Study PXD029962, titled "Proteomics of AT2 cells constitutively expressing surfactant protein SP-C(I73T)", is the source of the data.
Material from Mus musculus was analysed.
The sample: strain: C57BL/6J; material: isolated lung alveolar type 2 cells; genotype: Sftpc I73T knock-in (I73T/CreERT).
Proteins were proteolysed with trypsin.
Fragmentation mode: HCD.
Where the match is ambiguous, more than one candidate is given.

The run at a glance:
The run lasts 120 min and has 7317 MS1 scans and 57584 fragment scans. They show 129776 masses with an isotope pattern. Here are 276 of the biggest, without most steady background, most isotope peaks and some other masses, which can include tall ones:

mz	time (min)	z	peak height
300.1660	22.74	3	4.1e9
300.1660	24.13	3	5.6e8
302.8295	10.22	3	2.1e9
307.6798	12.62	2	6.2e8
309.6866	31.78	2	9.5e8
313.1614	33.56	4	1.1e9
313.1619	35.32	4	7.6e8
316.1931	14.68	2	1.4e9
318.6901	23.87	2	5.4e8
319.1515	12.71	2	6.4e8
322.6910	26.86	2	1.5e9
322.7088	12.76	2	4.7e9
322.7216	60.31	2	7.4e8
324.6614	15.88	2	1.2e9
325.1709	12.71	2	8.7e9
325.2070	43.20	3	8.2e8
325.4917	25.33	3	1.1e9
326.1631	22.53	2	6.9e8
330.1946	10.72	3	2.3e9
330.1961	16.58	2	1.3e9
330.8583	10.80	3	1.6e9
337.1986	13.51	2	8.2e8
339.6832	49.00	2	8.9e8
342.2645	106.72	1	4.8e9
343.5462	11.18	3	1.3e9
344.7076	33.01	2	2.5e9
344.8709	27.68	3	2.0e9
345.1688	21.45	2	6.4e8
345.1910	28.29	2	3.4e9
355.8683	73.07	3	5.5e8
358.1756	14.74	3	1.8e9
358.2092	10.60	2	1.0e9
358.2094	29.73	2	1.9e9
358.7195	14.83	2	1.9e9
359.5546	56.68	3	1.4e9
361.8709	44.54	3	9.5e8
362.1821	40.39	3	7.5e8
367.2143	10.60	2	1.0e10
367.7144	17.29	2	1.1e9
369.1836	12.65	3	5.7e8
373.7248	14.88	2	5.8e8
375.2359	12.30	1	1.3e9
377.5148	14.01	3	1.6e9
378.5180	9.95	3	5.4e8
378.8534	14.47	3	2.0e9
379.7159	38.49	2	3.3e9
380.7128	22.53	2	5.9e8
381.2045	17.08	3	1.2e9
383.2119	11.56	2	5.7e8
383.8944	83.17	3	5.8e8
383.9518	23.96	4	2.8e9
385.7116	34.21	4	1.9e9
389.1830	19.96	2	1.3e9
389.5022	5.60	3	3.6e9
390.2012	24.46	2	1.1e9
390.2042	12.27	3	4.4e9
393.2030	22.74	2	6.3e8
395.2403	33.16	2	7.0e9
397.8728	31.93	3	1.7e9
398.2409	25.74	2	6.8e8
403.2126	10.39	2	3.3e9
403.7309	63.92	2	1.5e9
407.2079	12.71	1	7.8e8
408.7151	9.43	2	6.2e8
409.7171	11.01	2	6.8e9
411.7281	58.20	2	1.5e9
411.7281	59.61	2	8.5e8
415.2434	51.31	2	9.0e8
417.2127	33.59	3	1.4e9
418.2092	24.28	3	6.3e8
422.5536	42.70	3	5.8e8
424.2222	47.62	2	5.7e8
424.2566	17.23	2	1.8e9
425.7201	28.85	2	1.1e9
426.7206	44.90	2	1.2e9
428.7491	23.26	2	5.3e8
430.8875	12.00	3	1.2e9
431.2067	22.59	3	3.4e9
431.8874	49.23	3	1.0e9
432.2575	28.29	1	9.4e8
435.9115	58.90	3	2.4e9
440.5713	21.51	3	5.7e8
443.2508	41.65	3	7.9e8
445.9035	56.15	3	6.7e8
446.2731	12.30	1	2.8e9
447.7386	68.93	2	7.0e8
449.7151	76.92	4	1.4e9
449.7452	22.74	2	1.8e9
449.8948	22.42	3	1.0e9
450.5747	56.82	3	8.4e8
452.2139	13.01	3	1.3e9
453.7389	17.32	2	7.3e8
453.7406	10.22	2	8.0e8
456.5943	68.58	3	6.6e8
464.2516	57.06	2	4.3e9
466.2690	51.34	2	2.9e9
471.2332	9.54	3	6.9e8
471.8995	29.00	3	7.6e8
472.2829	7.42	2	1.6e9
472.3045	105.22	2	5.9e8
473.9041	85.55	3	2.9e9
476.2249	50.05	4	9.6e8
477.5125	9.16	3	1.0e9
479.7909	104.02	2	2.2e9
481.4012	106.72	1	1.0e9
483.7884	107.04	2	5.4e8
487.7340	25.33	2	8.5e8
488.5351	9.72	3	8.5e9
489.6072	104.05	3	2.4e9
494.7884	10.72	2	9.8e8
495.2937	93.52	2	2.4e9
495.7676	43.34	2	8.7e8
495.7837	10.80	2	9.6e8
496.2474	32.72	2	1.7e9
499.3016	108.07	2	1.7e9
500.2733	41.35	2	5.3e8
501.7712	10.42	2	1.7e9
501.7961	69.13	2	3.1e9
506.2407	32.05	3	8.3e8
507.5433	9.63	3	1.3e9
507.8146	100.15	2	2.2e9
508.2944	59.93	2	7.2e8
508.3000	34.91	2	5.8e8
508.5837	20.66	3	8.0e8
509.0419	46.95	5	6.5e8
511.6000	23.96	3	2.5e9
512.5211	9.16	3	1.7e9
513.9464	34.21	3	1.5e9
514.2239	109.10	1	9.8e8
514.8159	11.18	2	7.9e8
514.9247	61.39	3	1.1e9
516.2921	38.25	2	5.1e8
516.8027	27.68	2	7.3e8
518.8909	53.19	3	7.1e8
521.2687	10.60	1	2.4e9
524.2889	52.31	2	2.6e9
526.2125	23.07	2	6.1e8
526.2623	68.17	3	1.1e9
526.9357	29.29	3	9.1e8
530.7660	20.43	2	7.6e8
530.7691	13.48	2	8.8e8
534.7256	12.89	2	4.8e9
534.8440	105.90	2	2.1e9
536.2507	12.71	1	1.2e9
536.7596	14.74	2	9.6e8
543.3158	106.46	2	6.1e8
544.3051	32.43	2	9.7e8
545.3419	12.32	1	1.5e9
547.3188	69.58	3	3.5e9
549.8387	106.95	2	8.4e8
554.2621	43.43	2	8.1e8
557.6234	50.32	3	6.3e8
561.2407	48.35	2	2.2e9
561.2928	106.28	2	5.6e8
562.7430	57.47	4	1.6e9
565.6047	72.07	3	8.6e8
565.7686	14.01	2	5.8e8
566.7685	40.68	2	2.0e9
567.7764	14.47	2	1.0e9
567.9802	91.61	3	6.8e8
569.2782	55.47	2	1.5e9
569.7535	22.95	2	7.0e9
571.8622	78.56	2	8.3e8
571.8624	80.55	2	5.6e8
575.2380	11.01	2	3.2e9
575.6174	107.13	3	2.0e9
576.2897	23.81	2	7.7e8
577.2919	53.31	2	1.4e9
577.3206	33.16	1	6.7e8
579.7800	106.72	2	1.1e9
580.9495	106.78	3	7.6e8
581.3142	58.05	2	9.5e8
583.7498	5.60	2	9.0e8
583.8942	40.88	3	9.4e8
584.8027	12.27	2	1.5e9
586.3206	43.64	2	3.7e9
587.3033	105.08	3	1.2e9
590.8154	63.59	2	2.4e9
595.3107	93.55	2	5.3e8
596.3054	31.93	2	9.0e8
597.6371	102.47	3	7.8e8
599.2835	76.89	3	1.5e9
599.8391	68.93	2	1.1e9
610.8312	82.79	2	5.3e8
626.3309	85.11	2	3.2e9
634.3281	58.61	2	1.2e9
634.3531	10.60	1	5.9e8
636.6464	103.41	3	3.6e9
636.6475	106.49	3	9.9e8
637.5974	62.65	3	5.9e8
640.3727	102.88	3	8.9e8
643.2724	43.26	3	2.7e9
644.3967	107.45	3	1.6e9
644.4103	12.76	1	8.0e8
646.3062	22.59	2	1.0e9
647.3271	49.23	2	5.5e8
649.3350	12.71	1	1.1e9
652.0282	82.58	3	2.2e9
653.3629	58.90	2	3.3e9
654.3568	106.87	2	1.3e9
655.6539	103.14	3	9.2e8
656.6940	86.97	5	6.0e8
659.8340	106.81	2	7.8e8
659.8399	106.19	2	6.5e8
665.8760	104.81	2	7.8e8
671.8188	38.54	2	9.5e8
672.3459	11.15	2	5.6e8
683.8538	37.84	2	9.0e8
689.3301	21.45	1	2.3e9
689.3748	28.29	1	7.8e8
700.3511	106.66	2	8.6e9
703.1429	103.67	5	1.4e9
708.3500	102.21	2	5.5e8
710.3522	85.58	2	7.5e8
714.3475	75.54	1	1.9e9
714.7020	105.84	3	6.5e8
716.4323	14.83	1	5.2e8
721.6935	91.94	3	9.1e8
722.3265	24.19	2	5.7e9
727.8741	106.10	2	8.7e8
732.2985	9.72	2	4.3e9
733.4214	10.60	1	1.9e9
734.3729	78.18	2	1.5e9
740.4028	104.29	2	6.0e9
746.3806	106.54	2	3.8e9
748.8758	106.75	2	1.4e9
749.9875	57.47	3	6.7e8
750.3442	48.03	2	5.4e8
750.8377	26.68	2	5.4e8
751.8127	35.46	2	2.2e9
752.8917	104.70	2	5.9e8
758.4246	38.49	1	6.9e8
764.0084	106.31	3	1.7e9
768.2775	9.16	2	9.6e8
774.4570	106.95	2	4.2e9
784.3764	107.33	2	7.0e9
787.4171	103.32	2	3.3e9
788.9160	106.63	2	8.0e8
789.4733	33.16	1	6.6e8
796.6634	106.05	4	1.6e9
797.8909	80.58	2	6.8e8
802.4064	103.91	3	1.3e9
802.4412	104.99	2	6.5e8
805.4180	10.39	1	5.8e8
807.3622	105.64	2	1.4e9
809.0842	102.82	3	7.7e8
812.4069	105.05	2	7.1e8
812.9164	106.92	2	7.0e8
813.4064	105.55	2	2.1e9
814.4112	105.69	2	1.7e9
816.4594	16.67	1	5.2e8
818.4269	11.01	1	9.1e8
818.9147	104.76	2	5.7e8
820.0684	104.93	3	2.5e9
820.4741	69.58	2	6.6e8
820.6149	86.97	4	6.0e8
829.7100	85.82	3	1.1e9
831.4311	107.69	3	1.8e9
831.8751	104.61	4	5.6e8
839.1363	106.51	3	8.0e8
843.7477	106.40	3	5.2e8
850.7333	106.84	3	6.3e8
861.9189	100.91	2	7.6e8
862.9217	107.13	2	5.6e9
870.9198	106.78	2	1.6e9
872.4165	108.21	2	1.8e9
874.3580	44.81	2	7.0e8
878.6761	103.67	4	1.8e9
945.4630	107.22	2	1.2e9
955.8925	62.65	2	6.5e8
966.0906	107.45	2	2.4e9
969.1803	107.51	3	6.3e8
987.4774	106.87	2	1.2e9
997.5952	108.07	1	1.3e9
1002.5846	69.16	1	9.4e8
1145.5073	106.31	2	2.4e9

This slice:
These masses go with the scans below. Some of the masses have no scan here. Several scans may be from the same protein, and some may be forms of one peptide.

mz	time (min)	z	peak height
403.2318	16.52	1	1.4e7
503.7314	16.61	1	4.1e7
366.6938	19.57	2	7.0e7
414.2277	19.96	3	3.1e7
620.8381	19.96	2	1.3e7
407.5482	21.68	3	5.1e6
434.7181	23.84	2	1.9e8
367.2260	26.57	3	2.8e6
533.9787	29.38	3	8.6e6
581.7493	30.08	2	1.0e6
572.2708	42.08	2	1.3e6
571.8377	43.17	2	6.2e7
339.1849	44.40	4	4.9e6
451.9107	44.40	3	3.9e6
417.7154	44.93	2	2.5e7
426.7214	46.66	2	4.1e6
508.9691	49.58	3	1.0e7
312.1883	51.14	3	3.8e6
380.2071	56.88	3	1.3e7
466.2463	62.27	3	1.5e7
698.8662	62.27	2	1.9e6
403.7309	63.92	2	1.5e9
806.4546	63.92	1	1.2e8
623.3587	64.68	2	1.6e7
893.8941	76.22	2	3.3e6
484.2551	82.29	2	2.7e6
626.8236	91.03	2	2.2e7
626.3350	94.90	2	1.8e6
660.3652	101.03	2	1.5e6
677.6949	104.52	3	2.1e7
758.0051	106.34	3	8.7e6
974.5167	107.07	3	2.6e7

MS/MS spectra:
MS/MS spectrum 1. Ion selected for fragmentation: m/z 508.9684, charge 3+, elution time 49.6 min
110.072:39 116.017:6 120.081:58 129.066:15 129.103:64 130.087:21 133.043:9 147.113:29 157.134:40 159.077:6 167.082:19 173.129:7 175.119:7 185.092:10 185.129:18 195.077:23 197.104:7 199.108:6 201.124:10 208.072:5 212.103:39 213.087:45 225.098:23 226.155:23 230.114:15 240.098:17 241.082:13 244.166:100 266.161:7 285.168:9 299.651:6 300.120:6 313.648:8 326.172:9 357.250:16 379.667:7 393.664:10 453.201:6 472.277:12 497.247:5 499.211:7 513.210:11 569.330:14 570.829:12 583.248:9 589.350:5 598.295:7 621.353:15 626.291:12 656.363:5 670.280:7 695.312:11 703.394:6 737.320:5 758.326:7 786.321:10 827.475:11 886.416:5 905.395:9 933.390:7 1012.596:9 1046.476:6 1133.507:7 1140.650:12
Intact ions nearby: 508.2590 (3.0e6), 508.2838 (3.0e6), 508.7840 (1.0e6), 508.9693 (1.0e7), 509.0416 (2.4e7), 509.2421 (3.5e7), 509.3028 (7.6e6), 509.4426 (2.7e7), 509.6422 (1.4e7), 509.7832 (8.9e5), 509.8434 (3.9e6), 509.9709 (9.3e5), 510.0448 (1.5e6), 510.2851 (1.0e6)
Assignment: ALVTGAGKGIGRDT[-18.0106]VK
Confidence: very low
Close rivals: ALVTGAGKGIGRD[-18.0106]TVK (very low)
The site of the modification is ambiguous.
Source protein: Carbonyl reductase [NADPH] 2 (Cbr2, P08074), if the peptide is right
Peak annotations, taking the likeliest candidate: y1-18 at 129.103; y1-17 at 130.087; y1 at 147.113; a2 at 157.134; b2 at 185.129; y12^2 at 570.829; y13^2 at 621.353; y8 at 827.475; y10 at 1012.596; y12 at 1140.650

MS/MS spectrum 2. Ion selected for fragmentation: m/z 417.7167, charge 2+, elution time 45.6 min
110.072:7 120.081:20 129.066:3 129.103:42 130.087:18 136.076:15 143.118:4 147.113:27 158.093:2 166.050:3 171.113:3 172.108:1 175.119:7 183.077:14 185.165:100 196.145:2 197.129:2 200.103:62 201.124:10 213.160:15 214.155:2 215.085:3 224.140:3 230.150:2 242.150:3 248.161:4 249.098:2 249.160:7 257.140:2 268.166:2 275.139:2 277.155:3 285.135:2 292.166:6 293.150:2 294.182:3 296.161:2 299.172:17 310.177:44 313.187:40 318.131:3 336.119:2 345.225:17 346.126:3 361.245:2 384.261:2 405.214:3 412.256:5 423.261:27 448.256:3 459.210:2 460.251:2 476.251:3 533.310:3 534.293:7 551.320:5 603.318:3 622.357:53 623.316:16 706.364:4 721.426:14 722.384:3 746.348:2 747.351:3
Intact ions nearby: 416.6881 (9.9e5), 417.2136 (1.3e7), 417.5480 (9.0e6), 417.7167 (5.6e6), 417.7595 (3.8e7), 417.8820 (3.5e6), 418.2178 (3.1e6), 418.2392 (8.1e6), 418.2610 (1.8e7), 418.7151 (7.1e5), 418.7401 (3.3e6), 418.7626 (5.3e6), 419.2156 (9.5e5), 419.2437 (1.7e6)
Assignment: GAMT[-18.0106]MLTK
Confidence: very low
Close rivals: none
Source protein: Carbonyl reductase [NADPH] 2 (Cbr2, P08074), if the peptide is right
Peak annotations: b2 at 129.066; y1-18 at 129.103; y1-17 at 130.087; y1 at 147.113; y2-18 at 230.150; y2 at 248.161; y3 at 361.245; y6 at 706.364

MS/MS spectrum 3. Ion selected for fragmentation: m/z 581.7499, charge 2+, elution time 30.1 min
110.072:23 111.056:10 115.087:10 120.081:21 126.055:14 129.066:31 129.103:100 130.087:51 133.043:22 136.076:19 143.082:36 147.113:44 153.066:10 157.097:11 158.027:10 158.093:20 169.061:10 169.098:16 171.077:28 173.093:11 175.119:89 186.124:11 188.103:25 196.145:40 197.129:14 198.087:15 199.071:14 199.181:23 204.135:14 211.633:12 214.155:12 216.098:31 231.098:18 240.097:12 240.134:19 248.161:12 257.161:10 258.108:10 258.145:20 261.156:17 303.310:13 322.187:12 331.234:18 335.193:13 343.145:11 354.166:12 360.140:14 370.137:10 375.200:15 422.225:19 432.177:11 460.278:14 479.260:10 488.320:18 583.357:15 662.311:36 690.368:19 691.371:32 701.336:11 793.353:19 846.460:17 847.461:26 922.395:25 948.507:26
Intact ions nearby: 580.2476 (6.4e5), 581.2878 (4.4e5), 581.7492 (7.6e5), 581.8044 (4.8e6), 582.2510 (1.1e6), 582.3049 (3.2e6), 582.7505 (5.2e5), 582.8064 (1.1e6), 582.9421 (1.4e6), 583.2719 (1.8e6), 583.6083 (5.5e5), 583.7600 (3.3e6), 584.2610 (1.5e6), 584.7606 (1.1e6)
Assignment: C[+57.0215]STNFMSSTK
Confidence: high
Close rivals: none
Source protein: E3 ubiquitin-protein ligase UBR1 (Ubr1, O70481)
Peak annotations: F immonium at 120.081; y1-18 at 129.103; y1-17 at 130.087; a1 at 133.043; y1 at 147.113; y2 at 248.161; y3 at 335.193; y4 at 422.225
Further peaks fit a co-eluting peptide: NTTGVTEEALK, charge 2, m/z 581.80; its peaks: b2 at 216.098; y3 at 331.234; y4 at 460.278; y6 at 690.368; y8 at 846.460

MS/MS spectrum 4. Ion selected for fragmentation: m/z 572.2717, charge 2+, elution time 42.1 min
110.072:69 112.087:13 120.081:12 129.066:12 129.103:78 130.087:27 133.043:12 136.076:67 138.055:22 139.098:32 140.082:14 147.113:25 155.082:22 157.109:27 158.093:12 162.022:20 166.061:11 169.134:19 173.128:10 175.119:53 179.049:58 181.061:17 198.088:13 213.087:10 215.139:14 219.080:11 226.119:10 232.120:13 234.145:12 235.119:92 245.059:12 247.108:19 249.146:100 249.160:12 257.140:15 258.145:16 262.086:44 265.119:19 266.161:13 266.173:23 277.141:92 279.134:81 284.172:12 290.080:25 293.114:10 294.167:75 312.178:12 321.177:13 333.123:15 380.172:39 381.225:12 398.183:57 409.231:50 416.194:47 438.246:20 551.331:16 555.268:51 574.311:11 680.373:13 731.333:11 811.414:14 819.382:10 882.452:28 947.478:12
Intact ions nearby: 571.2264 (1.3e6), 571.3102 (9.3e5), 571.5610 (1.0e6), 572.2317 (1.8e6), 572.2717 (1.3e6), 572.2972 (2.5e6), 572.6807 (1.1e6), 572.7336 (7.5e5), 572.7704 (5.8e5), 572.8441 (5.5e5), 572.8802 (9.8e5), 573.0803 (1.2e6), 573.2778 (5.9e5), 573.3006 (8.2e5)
Assignment: [+43.0058]-AM[+15.9949]AMELGPHK
Confidence: moderate
Close rivals: none
Source protein: Carbonyl reductase [NADPH] 2 (Cbr2, P08074), if the peptide is right
Peak annotations: H immonium at 110.072; y1-18 at 129.103; y1-17 at 130.087; y1 at 147.113; b2-64 at 198.088; b2 at 262.086; y2-18 at 266.161; y2 at 284.172; b3 at 333.123; y3 at 381.225; y4 at 438.246; y5 at 551.331; y6 at 680.373; y7 at 811.414; y8 at 882.452

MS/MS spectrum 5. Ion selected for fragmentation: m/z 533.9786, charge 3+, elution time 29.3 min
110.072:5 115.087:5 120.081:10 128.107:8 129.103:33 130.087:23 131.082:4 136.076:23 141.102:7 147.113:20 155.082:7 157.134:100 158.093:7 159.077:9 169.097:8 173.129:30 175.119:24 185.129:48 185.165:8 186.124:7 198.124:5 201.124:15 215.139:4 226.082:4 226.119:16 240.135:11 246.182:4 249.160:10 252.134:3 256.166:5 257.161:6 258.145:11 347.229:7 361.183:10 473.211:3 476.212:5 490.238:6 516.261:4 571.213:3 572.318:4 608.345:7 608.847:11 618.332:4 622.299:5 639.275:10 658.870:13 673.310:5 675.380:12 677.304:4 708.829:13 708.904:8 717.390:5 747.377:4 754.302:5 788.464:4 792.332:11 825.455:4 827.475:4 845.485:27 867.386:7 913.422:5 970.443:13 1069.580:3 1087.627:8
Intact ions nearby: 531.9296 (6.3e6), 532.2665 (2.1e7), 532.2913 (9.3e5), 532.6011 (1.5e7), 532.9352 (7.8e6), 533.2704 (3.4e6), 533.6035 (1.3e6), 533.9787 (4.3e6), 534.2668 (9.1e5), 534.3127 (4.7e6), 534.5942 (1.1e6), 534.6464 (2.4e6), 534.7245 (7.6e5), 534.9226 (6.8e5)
Assignment: ALVTGAGK[+57.0215]GIGRDTVK
Confidence: moderate
Close rivals: none
Source protein: Carbonyl reductase [NADPH] 2 (Cbr2, P08074), if the peptide is right
Peak annotations: y1-18 at 129.103; y1-17 at 130.087; y1 at 147.113; a2 at 157.134; b2 at 185.129; int(VTG-18) at 240.135; y2 at 246.182; int(VTG) at 258.145; y3 at 347.229; y12^2 at 608.345; y13^2 at 658.870; y6 at 675.380; y7 at 788.464; y8-18 at 827.475; y8 at 845.485; y10 at 1087.627

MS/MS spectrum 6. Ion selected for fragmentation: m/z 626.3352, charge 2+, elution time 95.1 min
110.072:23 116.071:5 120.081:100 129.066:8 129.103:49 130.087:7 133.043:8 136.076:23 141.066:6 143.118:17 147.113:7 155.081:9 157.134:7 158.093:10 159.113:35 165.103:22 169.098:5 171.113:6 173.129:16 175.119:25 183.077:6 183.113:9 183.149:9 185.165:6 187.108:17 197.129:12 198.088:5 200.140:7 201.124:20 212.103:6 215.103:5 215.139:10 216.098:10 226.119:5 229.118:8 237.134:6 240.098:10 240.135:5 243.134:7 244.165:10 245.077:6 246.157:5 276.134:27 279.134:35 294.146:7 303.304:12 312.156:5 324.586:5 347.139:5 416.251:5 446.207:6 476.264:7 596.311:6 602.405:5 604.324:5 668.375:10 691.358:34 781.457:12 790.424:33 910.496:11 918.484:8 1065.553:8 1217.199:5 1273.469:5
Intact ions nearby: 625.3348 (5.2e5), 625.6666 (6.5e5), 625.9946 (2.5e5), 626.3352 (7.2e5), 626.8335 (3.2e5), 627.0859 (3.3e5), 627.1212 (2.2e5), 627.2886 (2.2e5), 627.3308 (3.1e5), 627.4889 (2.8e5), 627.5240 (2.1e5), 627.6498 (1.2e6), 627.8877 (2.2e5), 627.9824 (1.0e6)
Assignment: SVFQVSQMVAR
Confidence: high
Close rivals: none
Source protein: Carbonyl reductase [NADPH] 2 (Cbr2, P08074)
Peak annotations: F immonium at 120.081; y1-17 at 158.093; a2 at 159.113; b2-18 at 169.098; y1 at 175.119; b2 at 187.108; y2 at 246.157; int(SQM) at 347.139; int(VSQM) at 446.207; y4 at 476.264; y5 at 604.324; y6 at 691.358; y7 at 790.424; y8 at 918.484; y9 at 1065.553

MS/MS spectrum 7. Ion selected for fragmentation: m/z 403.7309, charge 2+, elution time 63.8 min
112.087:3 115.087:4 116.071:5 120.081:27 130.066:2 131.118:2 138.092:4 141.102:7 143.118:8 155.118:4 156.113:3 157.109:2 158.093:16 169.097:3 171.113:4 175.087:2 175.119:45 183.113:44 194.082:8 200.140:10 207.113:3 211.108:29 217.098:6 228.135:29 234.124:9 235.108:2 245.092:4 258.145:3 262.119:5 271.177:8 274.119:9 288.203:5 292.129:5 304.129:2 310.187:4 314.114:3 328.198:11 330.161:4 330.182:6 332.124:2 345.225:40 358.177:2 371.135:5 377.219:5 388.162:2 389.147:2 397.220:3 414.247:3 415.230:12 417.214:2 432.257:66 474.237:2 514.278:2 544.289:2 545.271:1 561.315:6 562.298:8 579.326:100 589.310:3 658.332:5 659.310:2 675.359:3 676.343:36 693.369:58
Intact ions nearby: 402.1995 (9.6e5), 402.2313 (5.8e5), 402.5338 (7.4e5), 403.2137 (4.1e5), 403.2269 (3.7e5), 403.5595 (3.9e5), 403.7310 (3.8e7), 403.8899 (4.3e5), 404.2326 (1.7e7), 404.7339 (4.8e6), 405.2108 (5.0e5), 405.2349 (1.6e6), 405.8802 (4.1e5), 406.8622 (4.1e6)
Assignment: LNFSGLR
Confidence: very high
Close rivals: none
Source protein: Carbonyl reductase [NADPH] 2 (Cbr2, P08074)
Peak annotations: R-17 immonium at 112.087; F immonium at 120.081; int(GL-28) at 143.118; y1-18 at 157.109; y1-17 at 158.093; int(GL) at 171.113; y1 at 175.119; a2 at 200.140; int(FS-28) at 207.113; b2-17 at 211.108; int(FS-18) at 217.098; b2 at 228.135; int(NF-28) at 234.124; int(FS) at 235.108; int(SGL) at 258.145; int(NF) at 262.119; y2-17 at 271.177; int(FSG-18) at 274.119; y2 at 288.203; int(FSG) at 292.129; y3-17 at 328.198; y3 at 345.225; b3-17 at 358.177; y4-18 at 414.247; y4-17 at 415.230; y4 at 432.257; y5-18 at 561.315; y5-17 at 562.298; y5 at 579.326; y6-18 at 675.359; y6-17 at 676.343; y6 at 693.369

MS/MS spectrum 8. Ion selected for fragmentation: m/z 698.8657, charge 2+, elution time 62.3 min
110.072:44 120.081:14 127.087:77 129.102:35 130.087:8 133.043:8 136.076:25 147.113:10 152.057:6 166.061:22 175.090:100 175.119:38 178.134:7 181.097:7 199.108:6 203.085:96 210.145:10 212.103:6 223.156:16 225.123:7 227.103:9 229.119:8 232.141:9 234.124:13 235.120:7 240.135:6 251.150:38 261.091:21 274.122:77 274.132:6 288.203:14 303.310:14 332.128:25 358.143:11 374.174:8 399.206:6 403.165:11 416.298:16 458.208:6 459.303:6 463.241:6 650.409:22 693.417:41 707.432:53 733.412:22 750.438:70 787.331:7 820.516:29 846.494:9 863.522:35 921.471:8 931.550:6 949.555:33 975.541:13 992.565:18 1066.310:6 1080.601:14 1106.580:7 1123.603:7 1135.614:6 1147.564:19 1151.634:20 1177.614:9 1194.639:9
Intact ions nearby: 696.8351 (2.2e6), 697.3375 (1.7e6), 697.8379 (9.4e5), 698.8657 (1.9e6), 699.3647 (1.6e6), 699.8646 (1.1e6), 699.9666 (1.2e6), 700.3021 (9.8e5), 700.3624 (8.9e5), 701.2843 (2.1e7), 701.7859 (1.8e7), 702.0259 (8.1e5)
Assignment: AMAMELGPHK[+43.0058]IR
Confidence: high
Close rivals: none
Source protein: Carbonyl reductase [NADPH] 2 (Cbr2, P08074)
Peak annotations: H immonium at 110.072; a2 at 175.090; y1 at 175.119; b2 at 203.085; int(PH) at 235.120; int(ME) at 261.091; b3 at 274.122; y2 at 288.203; int(AME) at 332.128; int(MEL) at 374.174; y3 at 459.303; int(GPHK[+43.0058]) at 463.241; y5 at 693.417; y6-17 at 733.412; y6 at 750.438; y7-17 at 846.494; y7 at 863.522; y8-17 at 975.541; y8 at 992.565; y9-17 at 1106.580; y9 at 1123.603; y10-17 at 1177.614; y10 at 1194.639

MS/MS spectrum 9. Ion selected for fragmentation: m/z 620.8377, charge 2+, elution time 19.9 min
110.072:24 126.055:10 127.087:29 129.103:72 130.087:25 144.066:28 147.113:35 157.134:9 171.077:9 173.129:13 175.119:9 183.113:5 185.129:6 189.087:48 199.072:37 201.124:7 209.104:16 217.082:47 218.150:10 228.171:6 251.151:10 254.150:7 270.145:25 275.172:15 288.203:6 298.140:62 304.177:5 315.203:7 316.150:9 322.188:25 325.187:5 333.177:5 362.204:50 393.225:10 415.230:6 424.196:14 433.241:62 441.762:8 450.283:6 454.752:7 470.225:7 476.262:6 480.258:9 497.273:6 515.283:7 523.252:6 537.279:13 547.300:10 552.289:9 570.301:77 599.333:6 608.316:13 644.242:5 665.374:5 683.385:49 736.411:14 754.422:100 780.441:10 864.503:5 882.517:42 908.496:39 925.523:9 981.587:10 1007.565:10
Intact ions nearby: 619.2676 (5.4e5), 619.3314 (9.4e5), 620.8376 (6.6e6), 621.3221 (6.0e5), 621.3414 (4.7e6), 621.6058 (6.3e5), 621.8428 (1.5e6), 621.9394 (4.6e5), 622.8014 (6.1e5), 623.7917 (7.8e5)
Assignment: DTVK[+43.0058]ALHASGAK
Confidence: high
Close rivals: none
Source protein: Carbonyl reductase [NADPH] 2 (Cbr2, P08074)
Peak annotations: H immonium at 110.072; y1-18 at 129.103; y1-17 at 130.087; y1 at 147.113; int(AL-28) at 157.134; int(AL) at 185.129; a2 at 189.087; b2-18 at 199.072; y2-17 at 201.124; int(HA) at 209.104; b2 at 217.082; y2 at 218.150; int(LH) at 251.151; y3 at 275.172; b3-18 at 298.140; b3 at 316.150; int(ALH) at 322.188; y4 at 362.204; int(ALHA) at 393.225; y5-18 at 415.230; y5 at 433.241; y9-17^2 at 454.752; b4-17 at 470.225; y6-18 at 552.289; y6 at 570.301; y7-18 at 665.374; y7 at 683.385; y8-18 at 736.411; y8 at 754.422; y9-17 at 908.496; y9 at 925.523; y10-17 at 1007.565

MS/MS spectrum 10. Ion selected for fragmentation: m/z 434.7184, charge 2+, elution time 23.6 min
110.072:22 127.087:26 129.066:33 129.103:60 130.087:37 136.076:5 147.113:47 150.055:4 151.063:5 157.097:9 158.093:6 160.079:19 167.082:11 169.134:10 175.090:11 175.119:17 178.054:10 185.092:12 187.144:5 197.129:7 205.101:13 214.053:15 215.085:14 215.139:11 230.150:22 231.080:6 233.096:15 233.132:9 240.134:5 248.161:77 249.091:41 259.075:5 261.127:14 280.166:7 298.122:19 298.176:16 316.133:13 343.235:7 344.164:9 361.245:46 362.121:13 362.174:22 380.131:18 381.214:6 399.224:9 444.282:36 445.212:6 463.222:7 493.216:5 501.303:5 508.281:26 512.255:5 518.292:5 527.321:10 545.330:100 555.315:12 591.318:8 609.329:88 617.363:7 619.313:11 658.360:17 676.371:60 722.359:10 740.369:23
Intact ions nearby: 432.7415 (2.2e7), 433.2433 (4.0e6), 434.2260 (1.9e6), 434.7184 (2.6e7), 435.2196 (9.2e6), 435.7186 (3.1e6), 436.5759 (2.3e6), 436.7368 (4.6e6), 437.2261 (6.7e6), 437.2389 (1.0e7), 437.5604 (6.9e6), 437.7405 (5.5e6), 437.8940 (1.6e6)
Assignment: GAMTM[+15.9949]LTK
Confidence: very high
Close rivals: none
Source protein: Carbonyl reductase [NADPH] 2 (Cbr2, P08074)
Peak annotations: b2 at 129.066; y1-18 at 129.103; y1-17 at 130.087; y1 at 147.113; y2-18 at 230.150; y2 at 248.161; y3-18 at 343.235; y3 at 361.245; int(MTM[+15.9949]-18) at 362.121; y6-17^2 at 362.174; int(MTM[+15.9949]) at 380.131; y4-64 at 444.282; int(TM[+15.9949]LT) at 463.222; int(MTM[+15.9949]L) at 493.216; y4 at 508.281; y5-64 at 545.330; y5-18 at 591.318; y5 at 609.329; y6-64 at 676.371; y6-18 at 722.359; y6 at 740.369

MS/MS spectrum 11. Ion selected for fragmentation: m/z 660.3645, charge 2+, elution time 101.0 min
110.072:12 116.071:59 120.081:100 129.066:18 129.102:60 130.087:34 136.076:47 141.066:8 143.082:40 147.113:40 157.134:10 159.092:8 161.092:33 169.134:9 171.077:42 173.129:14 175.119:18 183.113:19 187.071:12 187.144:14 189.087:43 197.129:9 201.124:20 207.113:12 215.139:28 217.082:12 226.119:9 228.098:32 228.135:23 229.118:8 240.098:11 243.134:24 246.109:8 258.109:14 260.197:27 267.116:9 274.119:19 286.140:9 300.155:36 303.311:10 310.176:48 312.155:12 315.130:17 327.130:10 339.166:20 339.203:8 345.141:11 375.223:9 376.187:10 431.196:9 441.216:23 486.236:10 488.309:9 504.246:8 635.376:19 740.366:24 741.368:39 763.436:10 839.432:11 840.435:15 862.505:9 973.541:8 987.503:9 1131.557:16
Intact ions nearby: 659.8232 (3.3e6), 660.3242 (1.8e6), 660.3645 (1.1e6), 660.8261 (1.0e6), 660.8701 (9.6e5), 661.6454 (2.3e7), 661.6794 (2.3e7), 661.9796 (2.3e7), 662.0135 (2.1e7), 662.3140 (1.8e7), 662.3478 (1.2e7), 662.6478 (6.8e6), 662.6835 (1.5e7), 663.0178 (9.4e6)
Assignment: ISEQVQFLDIK
Confidence: very high
Close rivals: none
Source protein: Antiviral innate immune response effector IFIT1 (Ifit1, Q64282)
Peak annotations: F immonium at 120.081; y1-18 at 129.102; y1-17 at 130.087; y1 at 147.113; a2 at 173.129; b2-18 at 183.113; b2 at 201.124; y2 at 260.197; b3-18 at 312.155; int(SEQ-18) at 327.130; int(SEQ) at 345.141; y3 at 375.223; int(FLD) at 376.187; y4 at 488.309; int(QFLD) at 504.246; y5 at 635.376; y6 at 763.436; y7 at 862.505; y8-17 at 973.541
Further peaks fit a co-eluting peptide: STGSFVGELMYK, charge 2, m/z 659.82; its peaks: b2 at 189.087; b3 at 246.109; y2 at 310.176; y3 at 441.216; y6 at 740.366; y7 at 839.432

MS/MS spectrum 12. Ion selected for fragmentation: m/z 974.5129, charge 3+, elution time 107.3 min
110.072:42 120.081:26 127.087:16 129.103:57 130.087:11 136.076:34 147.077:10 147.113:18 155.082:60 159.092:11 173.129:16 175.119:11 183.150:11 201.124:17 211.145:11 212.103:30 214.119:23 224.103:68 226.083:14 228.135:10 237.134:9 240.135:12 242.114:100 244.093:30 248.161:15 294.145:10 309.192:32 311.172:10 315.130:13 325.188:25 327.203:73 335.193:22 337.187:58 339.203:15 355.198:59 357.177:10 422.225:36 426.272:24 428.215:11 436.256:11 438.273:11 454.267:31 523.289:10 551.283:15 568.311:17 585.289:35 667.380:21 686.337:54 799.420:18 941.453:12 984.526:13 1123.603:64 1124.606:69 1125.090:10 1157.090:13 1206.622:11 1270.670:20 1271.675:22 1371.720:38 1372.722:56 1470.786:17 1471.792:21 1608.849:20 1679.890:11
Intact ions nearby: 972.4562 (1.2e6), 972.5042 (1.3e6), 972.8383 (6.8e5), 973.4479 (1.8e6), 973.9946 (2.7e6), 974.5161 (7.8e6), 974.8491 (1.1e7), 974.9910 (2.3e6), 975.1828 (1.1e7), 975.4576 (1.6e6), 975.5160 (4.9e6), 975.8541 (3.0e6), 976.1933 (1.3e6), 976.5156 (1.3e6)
Assignment: GVPGSIVNVSSM[+15.9949]VAHVTFPNLITYSSTK
Confidence: high
Close rivals: none
Source protein: Carbonyl reductase [NADPH] 2 (Cbr2, P08074)
Peak annotations: H immonium at 110.072; F immonium at 120.081; a2 at 129.103; y1-17 at 130.087; Y immonium at 136.076; y1 at 147.113; int(PGS-18) at 224.103; int(PGS) at 242.114; y2 at 248.161; b4 at 311.172; int(PNL) at 325.188; int(IVN) at 327.203; y3 at 335.193; int(PGSI) at 355.198; y4 at 422.225; int(IVNV) at 426.272; int(PNLI) at 438.273; int(PGSIV) at 454.267; int(PGSIVN) at 568.311; y5 at 585.289; y6 at 686.337; y7 at 799.420; y10 at 1123.603; y10 M+1 at 1124.606; y11 at 1270.670; y11 M+1 at 1271.675; y12 at 1371.720; y12 M+1 at 1372.722; y13 at 1470.786; y13 M+1 at 1471.792

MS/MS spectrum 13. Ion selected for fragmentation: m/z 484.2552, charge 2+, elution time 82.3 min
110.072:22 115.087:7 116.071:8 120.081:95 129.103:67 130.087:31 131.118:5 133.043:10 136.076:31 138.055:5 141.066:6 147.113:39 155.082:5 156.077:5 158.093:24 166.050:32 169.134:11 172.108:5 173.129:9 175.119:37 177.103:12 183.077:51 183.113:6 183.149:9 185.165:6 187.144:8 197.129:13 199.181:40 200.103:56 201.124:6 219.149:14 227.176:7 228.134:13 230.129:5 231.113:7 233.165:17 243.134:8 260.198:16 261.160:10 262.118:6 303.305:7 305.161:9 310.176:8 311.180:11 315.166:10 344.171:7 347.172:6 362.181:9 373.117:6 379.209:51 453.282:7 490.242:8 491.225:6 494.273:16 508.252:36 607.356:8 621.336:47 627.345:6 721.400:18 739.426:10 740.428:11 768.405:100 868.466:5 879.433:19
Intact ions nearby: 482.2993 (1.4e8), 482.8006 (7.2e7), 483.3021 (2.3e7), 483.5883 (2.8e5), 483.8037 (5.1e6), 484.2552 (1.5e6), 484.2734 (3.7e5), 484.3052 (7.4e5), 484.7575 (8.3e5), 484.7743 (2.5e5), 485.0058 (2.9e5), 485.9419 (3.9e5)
Assignment: AQFLEGFR
Confidence: very high
Close rivals: none
Source protein: E3 ubiquitin-protein ligase UBR1 (Ubr1, O70481)
Peak annotations: F immonium at 120.081; y1-17 at 158.093; a2 at 172.108; y1 at 175.119; b2-17 at 183.077; b2 at 200.103; int(FL-28) at 233.165; int(LE) at 243.134; int(FL) at 261.160; y2-17 at 305.161; b3 at 347.172; y3-17 at 362.181; y3 at 379.209; y4-18 at 490.242; y4-17 at 491.225; y4 at 508.252; y5 at 621.336; y6 at 768.405; y7-17 at 879.433
Further peaks fit a co-eluting peptide: VFNLGVYR, charge 2, m/z 484.27; its peaks: y4 at 494.273; y5 at 607.356; y6 at 721.400; y7 at 868.466

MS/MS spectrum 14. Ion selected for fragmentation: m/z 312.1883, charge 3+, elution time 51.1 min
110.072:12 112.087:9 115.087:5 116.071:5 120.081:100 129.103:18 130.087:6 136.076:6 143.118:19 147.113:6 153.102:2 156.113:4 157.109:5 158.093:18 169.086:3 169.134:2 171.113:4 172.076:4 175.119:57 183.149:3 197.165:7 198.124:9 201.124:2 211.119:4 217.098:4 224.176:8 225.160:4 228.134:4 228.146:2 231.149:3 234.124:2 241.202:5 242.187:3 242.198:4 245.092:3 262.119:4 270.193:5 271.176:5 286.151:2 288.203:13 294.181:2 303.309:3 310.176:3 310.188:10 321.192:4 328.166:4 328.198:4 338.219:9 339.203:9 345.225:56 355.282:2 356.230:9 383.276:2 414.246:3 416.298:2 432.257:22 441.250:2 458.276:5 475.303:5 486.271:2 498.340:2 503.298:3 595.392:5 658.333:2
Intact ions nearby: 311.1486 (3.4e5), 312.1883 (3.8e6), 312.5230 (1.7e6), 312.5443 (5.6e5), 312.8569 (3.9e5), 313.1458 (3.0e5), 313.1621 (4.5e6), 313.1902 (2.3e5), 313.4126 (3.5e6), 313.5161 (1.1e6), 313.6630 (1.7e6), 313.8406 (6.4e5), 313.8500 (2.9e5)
Compared with scan 7, the neutral mass is about 128.10 Da heavier. The peaks in common include scan 7's y1, y2, y3 and y4. Moved by the same mass: that scan's b2 to 356.230 (b3 here).
Assignment: KLNFSGLR
Confidence: very high
Close rivals: none
Source protein: Carbonyl reductase [NADPH] 2 (Cbr2, P08074)
Peak annotations: R-17 immonium at 112.087; F immonium at 120.081; int(GL-28) at 143.118; y1-18 at 157.109; y1-17 at 158.093; int(GL) at 171.113; y1 at 175.119; b2-18 at 224.176; b2-17 at 225.160; int(LN) at 228.134; int(NF-28) at 234.124; b2 at 242.187; int(NF) at 262.119; y2-18 at 270.193; y2-17 at 271.176; y2 at 288.203; y3-17 at 328.198; b3-18 at 338.219; b3-17 at 339.203; y3 at 345.225; b3 at 356.230; y4-18 at 414.246; y4 at 432.257; a4 at 475.303; b4-17 at 486.271; b4 at 503.298

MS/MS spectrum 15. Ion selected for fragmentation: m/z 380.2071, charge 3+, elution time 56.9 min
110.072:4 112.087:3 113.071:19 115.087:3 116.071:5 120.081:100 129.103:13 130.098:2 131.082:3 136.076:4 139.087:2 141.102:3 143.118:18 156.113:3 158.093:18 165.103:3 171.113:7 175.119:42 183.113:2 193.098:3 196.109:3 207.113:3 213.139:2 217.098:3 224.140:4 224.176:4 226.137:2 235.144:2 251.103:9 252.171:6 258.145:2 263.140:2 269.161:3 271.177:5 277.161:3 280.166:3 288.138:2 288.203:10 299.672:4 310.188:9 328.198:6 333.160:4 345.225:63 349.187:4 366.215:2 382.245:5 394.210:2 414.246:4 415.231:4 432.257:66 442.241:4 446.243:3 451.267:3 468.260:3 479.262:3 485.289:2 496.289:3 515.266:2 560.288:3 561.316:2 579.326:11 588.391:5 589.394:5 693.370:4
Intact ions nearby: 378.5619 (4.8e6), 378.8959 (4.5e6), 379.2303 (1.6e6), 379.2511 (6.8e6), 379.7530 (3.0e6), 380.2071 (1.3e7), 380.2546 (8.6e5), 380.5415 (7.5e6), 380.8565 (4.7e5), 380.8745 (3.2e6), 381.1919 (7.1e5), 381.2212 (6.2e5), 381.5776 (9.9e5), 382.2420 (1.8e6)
Compared with scan 14, this peptide measures about 204.06 Da heavier. The peaks in common include scan 14's y1, y2, y3 and y4. Moved by the same mass: scan 14's b2 to 446.243 (b3 here), b3 to 560.288 (b4 here).
Assignment: M[+15.9949]K[+57.0215]LNFSGLR
Confidence: moderate
Close rivals: [+57.0215]-M[+15.9949]KLNFSGLR (very low)
The site of the modification is ambiguous.
Source protein: Carbonyl reductase [NADPH] 2 (Cbr2, P08074)
Peak annotations, taking the likeliest candidate: R-17 immonium at 112.087; F immonium at 120.081; int(GL-28) at 143.118; y1-17 at 158.093; int(GL) at 171.113; y1 at 175.119; int(SGL) at 258.145; b2-64 at 269.161; y2-17 at 271.177; y2 at 288.203; y3-17 at 328.198; b2 at 333.160; y3 at 345.225; b3-64 at 382.245; y4-18 at 414.246; y4-17 at 415.231; y4 at 432.257; b3 at 446.243; y8^2 at 496.289; b4 at 560.288; y5-18 at 561.316; y5 at 579.326; y6 at 693.370

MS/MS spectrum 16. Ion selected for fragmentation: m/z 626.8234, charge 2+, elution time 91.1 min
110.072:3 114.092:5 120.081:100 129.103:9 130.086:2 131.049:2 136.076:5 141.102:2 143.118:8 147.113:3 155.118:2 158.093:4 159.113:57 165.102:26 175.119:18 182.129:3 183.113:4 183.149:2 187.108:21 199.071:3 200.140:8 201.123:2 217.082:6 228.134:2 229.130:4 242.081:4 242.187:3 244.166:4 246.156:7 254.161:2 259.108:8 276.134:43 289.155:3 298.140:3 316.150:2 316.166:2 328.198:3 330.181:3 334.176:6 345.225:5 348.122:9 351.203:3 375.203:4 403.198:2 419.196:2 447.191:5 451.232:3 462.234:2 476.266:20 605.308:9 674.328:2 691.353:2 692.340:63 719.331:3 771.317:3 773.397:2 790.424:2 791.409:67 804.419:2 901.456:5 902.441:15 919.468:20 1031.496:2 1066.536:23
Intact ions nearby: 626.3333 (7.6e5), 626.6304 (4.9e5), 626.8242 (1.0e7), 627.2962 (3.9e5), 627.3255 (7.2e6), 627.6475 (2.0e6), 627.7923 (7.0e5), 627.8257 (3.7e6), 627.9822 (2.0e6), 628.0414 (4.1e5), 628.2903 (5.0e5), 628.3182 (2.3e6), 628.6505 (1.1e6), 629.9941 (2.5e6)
Relative to scan 6, this peptide measures about 0.98 Da heavier. Recurring here: scan 6's b2, y1, y2 and y4. Shifted by that mass: scan 6's y5 to 605.308, y6 to 692.340, y7 to 791.409, y8 to 919.468, y9 to 1066.536.
Assignment: SVFQVSQ[+0.9840]MVAR
Confidence: very high
Close rivals: none
Source protein: Carbonyl reductase [NADPH] 2 (Cbr2, P08074)
Peak annotations: F immonium at 120.081; y1-17 at 158.093; a2 at 159.113; y1 at 175.119; b2 at 187.108; int(SQ[+0.9840]-18) at 199.071; int(QV-28) at 200.140; int(SQ[+0.9840]) at 217.082; int(QV) at 228.134; y2-17 at 229.130; y2 at 246.156; int(FQ) at 276.134; int(VSQ[+0.9840]-18) at 298.140; int(VSQ[+0.9840]) at 316.150; b3-18 at 316.166; y3-17 at 328.198; b3 at 334.176; y3 at 345.225; int(SQ[+0.9840]M) at 348.122; int(VFQ) at 375.203; int(VSQ[+0.9840]M) at 447.191; y8-18^2 at 451.232; b4 at 462.234; y4 at 476.266; y5 at 605.308; y6-18 at 674.328; y6 at 692.340; y7-18 at 773.397; y7 at 791.409; y8-18 at 901.456; y8-17 at 902.441; y8 at 919.468; y9 at 1066.536

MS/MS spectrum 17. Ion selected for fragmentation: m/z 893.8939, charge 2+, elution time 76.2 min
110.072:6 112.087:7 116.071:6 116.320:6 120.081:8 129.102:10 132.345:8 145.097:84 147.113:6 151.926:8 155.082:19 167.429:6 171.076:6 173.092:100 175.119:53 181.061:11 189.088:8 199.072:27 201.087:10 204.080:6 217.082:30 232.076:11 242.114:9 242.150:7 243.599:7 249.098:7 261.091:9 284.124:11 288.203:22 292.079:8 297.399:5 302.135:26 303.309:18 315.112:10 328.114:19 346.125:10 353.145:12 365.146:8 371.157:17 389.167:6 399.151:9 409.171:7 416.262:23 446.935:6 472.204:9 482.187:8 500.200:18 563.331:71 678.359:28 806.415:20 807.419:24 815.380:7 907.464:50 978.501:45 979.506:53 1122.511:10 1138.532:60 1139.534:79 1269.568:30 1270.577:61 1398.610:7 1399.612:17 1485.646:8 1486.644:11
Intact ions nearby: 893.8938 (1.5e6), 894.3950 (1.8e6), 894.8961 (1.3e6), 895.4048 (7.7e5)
Assignment: TAESEMC[+57.0215]ATQDFQLR
Confidence: very high
Close rivals: none
Source protein: Mitochondria-eating protein (Spata18, Q0P557)
Peak annotations: R-17 immonium at 112.087; F immonium at 120.081; a2 at 145.097; b2-18 at 155.082; b2 at 173.092; y1 at 175.119; int(ES-28) at 189.088; int(ES-18) at 199.072; int(AE) at 201.087; int(C[+57.0215]A-28) at 204.080; int(ES) at 217.082; int(C[+57.0215]A) at 232.076; int(QL) at 242.150; int(EM) at 261.091; b3-18 at 284.124; y2 at 288.203; int(MC[+57.0215]) at 292.079; b3 at 302.135; int(ESE-18) at 328.114; int(ESE) at 346.125; b4-18 at 371.157; b4 at 389.167; y3 at 416.262; b5-18 at 500.200; y4 at 563.331; y5 at 678.359; y6 at 806.415; y7 at 907.464; y8 at 978.501; y8 M+1 at 979.506; y9 at 1138.532; y9 M+1 at 1139.534; y10 at 1269.568; y11 at 1398.610; y12 at 1485.646; y12 M+1 at 1486.644

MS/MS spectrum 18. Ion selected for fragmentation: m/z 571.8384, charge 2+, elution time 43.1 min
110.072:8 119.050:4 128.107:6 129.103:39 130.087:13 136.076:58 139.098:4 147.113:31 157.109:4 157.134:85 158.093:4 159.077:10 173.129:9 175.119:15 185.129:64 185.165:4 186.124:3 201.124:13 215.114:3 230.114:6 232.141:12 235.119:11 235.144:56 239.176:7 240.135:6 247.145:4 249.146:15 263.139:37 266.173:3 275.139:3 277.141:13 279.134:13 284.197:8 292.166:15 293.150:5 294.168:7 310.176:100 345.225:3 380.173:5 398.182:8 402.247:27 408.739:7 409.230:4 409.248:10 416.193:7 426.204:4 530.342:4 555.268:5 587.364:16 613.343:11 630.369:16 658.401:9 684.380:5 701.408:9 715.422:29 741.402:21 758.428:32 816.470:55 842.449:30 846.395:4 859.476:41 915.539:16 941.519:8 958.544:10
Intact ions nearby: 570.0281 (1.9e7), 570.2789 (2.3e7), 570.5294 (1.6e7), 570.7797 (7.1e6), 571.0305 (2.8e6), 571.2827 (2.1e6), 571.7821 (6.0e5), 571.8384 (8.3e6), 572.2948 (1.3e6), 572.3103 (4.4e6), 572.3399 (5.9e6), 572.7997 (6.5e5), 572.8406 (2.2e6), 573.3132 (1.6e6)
Assignment: ALVTGAGK[+43.0058]GIGR
Confidence: moderate
Close rivals: none
Source protein: Carbonyl reductase [NADPH] 2 (Cbr2, P08074) (or a close relative), if the peptide is right
Peak annotations: y1-18 at 157.109; a2 at 157.134; y1-17 at 158.093; y1 at 175.119; b2 at 185.129; y2-17 at 215.114; int(TGA) at 230.114; y2 at 232.141; b3 at 284.197; y3 at 345.225; y4 at 402.247; y6-17 at 613.343; y6 at 630.369; y7-17 at 684.380; y7 at 701.408; y8-17 at 741.402; y8 at 758.428; y9-17 at 842.449; y9 at 859.476; y10-17 at 941.519; y10 at 958.544

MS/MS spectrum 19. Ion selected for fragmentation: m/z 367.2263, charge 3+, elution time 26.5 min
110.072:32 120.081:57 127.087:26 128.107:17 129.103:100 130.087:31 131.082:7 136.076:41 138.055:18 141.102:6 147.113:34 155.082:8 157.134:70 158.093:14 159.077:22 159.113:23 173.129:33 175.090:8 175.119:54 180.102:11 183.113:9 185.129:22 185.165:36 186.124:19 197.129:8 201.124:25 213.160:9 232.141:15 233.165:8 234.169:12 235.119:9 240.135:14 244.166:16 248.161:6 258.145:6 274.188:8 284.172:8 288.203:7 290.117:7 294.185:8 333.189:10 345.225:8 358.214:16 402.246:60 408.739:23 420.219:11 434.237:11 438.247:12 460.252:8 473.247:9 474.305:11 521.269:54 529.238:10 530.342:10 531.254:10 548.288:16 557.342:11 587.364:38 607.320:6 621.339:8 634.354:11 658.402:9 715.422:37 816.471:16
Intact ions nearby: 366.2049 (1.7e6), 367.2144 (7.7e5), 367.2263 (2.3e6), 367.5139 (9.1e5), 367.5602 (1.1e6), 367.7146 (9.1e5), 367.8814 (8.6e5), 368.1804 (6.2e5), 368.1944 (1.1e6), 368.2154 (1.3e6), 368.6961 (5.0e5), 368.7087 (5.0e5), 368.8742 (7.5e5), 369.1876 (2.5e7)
Assignment: ALVTGAGKGIGR
Confidence: very high
Close rivals: none
Source protein: Carbonyl reductase [NADPH] 2 (Cbr2, P08074) (or a close relative)
Peak annotations: a2 at 157.134; y1-17 at 158.093; y1 at 175.119; b2 at 185.129; y2 at 232.141; int(VTG-18) at 240.135; int(VTG) at 258.145; y6^2 at 294.185; y3 at 345.225; y8^2 at 358.214; y4 at 402.246; y9^2 at 408.739; y5 at 530.342; y6 at 587.364; y7 at 658.402; y8 at 715.422; y9 at 816.471

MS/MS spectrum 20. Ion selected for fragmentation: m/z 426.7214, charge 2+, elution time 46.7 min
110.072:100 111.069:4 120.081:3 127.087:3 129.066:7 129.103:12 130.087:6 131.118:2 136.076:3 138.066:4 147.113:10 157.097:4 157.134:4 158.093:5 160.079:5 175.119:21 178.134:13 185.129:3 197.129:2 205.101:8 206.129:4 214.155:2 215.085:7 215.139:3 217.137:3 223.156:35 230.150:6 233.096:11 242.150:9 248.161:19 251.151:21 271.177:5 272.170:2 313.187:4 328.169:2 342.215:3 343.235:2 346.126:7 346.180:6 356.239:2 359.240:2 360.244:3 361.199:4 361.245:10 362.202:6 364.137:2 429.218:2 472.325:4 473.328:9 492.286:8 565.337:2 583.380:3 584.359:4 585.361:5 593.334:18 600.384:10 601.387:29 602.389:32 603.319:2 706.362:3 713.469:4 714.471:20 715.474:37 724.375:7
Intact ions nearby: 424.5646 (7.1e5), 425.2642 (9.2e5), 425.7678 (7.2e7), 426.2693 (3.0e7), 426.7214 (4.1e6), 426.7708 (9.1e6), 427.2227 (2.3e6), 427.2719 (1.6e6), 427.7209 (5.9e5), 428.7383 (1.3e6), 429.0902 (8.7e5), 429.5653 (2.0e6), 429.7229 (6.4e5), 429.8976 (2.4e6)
Relative to scan 10, this peptide measures about 15.99 Da lighter. Recurring here: that scan's b2, y1, y2 and y3. Moved by the same mass: scan 10's y4 to 492.286, y5 to 593.334, y6 to 724.375.
Assignment: GAMTMLTK
Confidence: very high
Close rivals: none
Source protein: Carbonyl reductase [NADPH] 2 (Cbr2, P08074)
Peak annotations: b2 at 129.066; y1-18 at 129.103; y1-17 at 130.087; y1 at 147.113; y2-18 at 230.150; y2 at 248.161; y3-18 at 343.235; y3 at 361.245; y4 at 492.286; y5 at 593.334; y6-18 at 706.362; y6 at 724.375

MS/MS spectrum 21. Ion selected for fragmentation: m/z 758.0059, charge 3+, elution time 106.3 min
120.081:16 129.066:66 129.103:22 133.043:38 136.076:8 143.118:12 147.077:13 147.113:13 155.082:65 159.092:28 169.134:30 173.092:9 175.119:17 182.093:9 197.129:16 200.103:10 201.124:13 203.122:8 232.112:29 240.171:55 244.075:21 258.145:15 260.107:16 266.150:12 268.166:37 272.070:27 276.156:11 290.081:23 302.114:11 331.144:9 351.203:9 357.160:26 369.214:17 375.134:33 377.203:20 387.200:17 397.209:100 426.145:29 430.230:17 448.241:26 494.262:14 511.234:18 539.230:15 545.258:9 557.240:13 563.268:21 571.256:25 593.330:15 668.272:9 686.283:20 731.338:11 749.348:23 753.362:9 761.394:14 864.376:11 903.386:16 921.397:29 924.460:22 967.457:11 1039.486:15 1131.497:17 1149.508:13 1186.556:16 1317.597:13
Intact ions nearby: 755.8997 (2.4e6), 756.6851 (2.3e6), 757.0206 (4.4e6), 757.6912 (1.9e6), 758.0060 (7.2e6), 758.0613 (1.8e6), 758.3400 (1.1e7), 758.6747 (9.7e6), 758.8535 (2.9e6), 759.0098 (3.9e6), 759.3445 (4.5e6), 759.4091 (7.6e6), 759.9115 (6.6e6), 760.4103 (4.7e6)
Assignment: none found

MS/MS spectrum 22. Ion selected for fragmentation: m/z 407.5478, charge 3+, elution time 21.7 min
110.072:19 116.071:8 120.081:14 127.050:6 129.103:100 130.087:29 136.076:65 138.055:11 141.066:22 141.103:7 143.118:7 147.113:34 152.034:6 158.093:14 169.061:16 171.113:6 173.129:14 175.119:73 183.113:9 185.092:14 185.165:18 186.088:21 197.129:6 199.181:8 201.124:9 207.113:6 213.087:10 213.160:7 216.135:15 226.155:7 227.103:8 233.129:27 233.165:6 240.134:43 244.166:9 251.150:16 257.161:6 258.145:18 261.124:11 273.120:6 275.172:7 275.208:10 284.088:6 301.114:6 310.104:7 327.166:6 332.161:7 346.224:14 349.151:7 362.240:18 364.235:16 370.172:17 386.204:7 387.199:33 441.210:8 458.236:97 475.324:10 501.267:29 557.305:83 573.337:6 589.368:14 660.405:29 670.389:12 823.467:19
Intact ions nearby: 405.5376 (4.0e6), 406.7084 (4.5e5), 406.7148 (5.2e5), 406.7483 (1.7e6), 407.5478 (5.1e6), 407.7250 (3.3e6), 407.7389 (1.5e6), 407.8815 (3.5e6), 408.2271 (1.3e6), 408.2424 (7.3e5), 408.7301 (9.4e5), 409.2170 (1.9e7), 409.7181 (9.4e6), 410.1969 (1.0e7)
Assignment: ANDPYANLSKK
Confidence: very high
Close rivals: none
Source protein: ATP-binding cassette sub-family F member 1 (Abcf1, Q6P542)
Peak annotations: y1-18 at 129.103; y1-17 at 130.087; Y immonium at 136.076; y1 at 147.113; a2 at 158.093; b2-17 at 169.061; b2 at 186.088; a3 at 273.120; y2 at 275.208; b3-17 at 284.088; b3 at 301.114; int(PYA) at 332.161; int(YAN) at 349.151; y3 at 362.240; int(ANLS) at 386.204; y4 at 475.324; y5 at 589.368; y6 at 660.405; y7 at 823.467

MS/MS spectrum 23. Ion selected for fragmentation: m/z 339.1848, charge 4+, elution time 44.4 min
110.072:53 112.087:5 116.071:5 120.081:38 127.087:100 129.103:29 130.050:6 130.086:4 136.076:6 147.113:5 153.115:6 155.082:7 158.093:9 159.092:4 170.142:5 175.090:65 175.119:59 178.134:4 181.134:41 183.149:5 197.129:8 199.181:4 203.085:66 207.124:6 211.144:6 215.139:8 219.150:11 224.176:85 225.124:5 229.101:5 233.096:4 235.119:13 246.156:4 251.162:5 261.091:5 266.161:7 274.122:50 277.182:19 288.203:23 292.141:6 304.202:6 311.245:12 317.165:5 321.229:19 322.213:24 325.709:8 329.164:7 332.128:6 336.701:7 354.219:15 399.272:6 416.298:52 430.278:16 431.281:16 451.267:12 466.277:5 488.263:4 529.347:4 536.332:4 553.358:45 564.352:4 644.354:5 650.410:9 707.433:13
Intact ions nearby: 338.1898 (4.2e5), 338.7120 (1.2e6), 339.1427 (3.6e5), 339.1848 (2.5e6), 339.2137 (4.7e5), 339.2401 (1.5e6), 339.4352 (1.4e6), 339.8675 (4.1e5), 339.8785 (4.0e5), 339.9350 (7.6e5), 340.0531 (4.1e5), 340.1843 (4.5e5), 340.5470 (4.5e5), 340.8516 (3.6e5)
Against scan 8, this peptide measures about 43.01 Da lighter. The peaks in common include that scan's b2, b3, y1 and y2. Shifted by that mass: that scan's y3 to 416.298, y5 to 650.410, y6 to 707.433.
Assignment: AMAMELGPHKIR
Confidence: very high
Close rivals: none
Source protein: Carbonyl reductase [NADPH] 2 (Cbr2, P08074)
Peak annotations: H immonium at 110.072; R-17 immonium at 112.087; int(GP-28) at 127.087; int(GP) at 155.082; y1-17 at 158.093; a2 at 175.090; y1 at 175.119; b2 at 203.085; int(PH-28) at 207.124; int(ME-28) at 233.096; int(PH) at 235.119; int(ME) at 261.091; int(HK) at 266.161; b3 at 274.122; y4^2 at 277.182; y2 at 288.203; int(GPH) at 292.141; y5^2 at 325.709; int(AME) at 332.128; y6^2 at 354.219; y3-17 at 399.272; y3 at 416.298; y8-18^2 at 466.277; y4-17 at 536.332; y4 at 553.358; y5 at 650.410; y6 at 707.433

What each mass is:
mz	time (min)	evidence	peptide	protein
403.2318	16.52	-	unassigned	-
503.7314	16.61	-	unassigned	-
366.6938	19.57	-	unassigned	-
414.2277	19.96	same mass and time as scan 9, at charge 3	DTVK[+43.0058]ALHASGAK	Cbr2
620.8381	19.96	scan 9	DTVK[+43.0058]ALHASGAK	Cbr2
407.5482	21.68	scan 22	ANDPYANLSKK	Abcf1
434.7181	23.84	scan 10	GAMTM[+15.9949]LTK	Cbr2
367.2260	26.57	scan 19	ALVTGAGKGIGR	Cbr2 (or a close relative)
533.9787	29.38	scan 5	ALVTGAGK[+57.0215]GIGRDTVK (uncertain)	Cbr2, if the peptide is right
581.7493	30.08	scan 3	C[+57.0215]STNFMSSTK	Ubr1
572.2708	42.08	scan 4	[+43.0058]-AM[+15.9949]AMELGPHK (uncertain)	Cbr2, if the peptide is right
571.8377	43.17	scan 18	ALVTGAGK[+43.0058]GIGR (uncertain)	Cbr2 (or a close relative), if the peptide is right
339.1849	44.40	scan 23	AMAMELGPHKIR	Cbr2
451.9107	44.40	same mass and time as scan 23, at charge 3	AMAMELGPHKIR	Cbr2
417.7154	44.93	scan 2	GAMT[-18.0106]MLTK (only a guess)	Cbr2, if the peptide is right
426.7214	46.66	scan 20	GAMTMLTK	Cbr2
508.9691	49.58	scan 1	ALVTGAGKGIGRDT[-18.0106]VK (only a guess)	Cbr2, if the peptide is right
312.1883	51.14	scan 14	KLNFSGLR	Cbr2
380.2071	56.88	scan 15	M[+15.9949]K[+57.0215]LNFSGLR (site uncertain)	Cbr2
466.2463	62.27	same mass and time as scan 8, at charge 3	AMAMELGPHK[+43.0058]IR	Cbr2
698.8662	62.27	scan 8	AMAMELGPHK[+43.0058]IR	Cbr2
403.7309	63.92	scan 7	LNFSGLR	Cbr2
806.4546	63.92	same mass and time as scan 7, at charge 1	LNFSGLR	Cbr2
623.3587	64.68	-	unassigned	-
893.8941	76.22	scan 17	TAESEMC[+57.0215]ATQDFQLR	Spata18
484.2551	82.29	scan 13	AQFLEGFR	Ubr1
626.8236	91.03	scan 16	SVFQVSQ[+0.9840]MVAR	Cbr2
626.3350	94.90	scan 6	SVFQVSQMVAR	Cbr2
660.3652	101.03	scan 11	ISEQVQFLDIK	Ifit1
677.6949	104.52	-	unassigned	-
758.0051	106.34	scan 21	unassigned	-
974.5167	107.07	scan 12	GVPGSIVNVSSM[+15.9949]VAHVTFPNLITYSSTK	Cbr2

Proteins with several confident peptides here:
- Scans 3 and 13: 2 peptides of E3 ubiquitin-protein ligase UBR1 (Ubr1, O70481). These scans cover residues 496-503 and 574-583 of its 1757 residues.
- Scans 6, 7, 8, 9, 10, 12, 14, 15, 16, 19, 20 and 23: 9 peptides of Carbonyl reductase [NADPH] 2 (Cbr2, P08074). These scans cover residues 1-33, 110-120 and 126-173 of its 244 residues. 1 of the peptides could also come from a close relative. Scans 1, 2, 4, 5 and 18 may belong here too.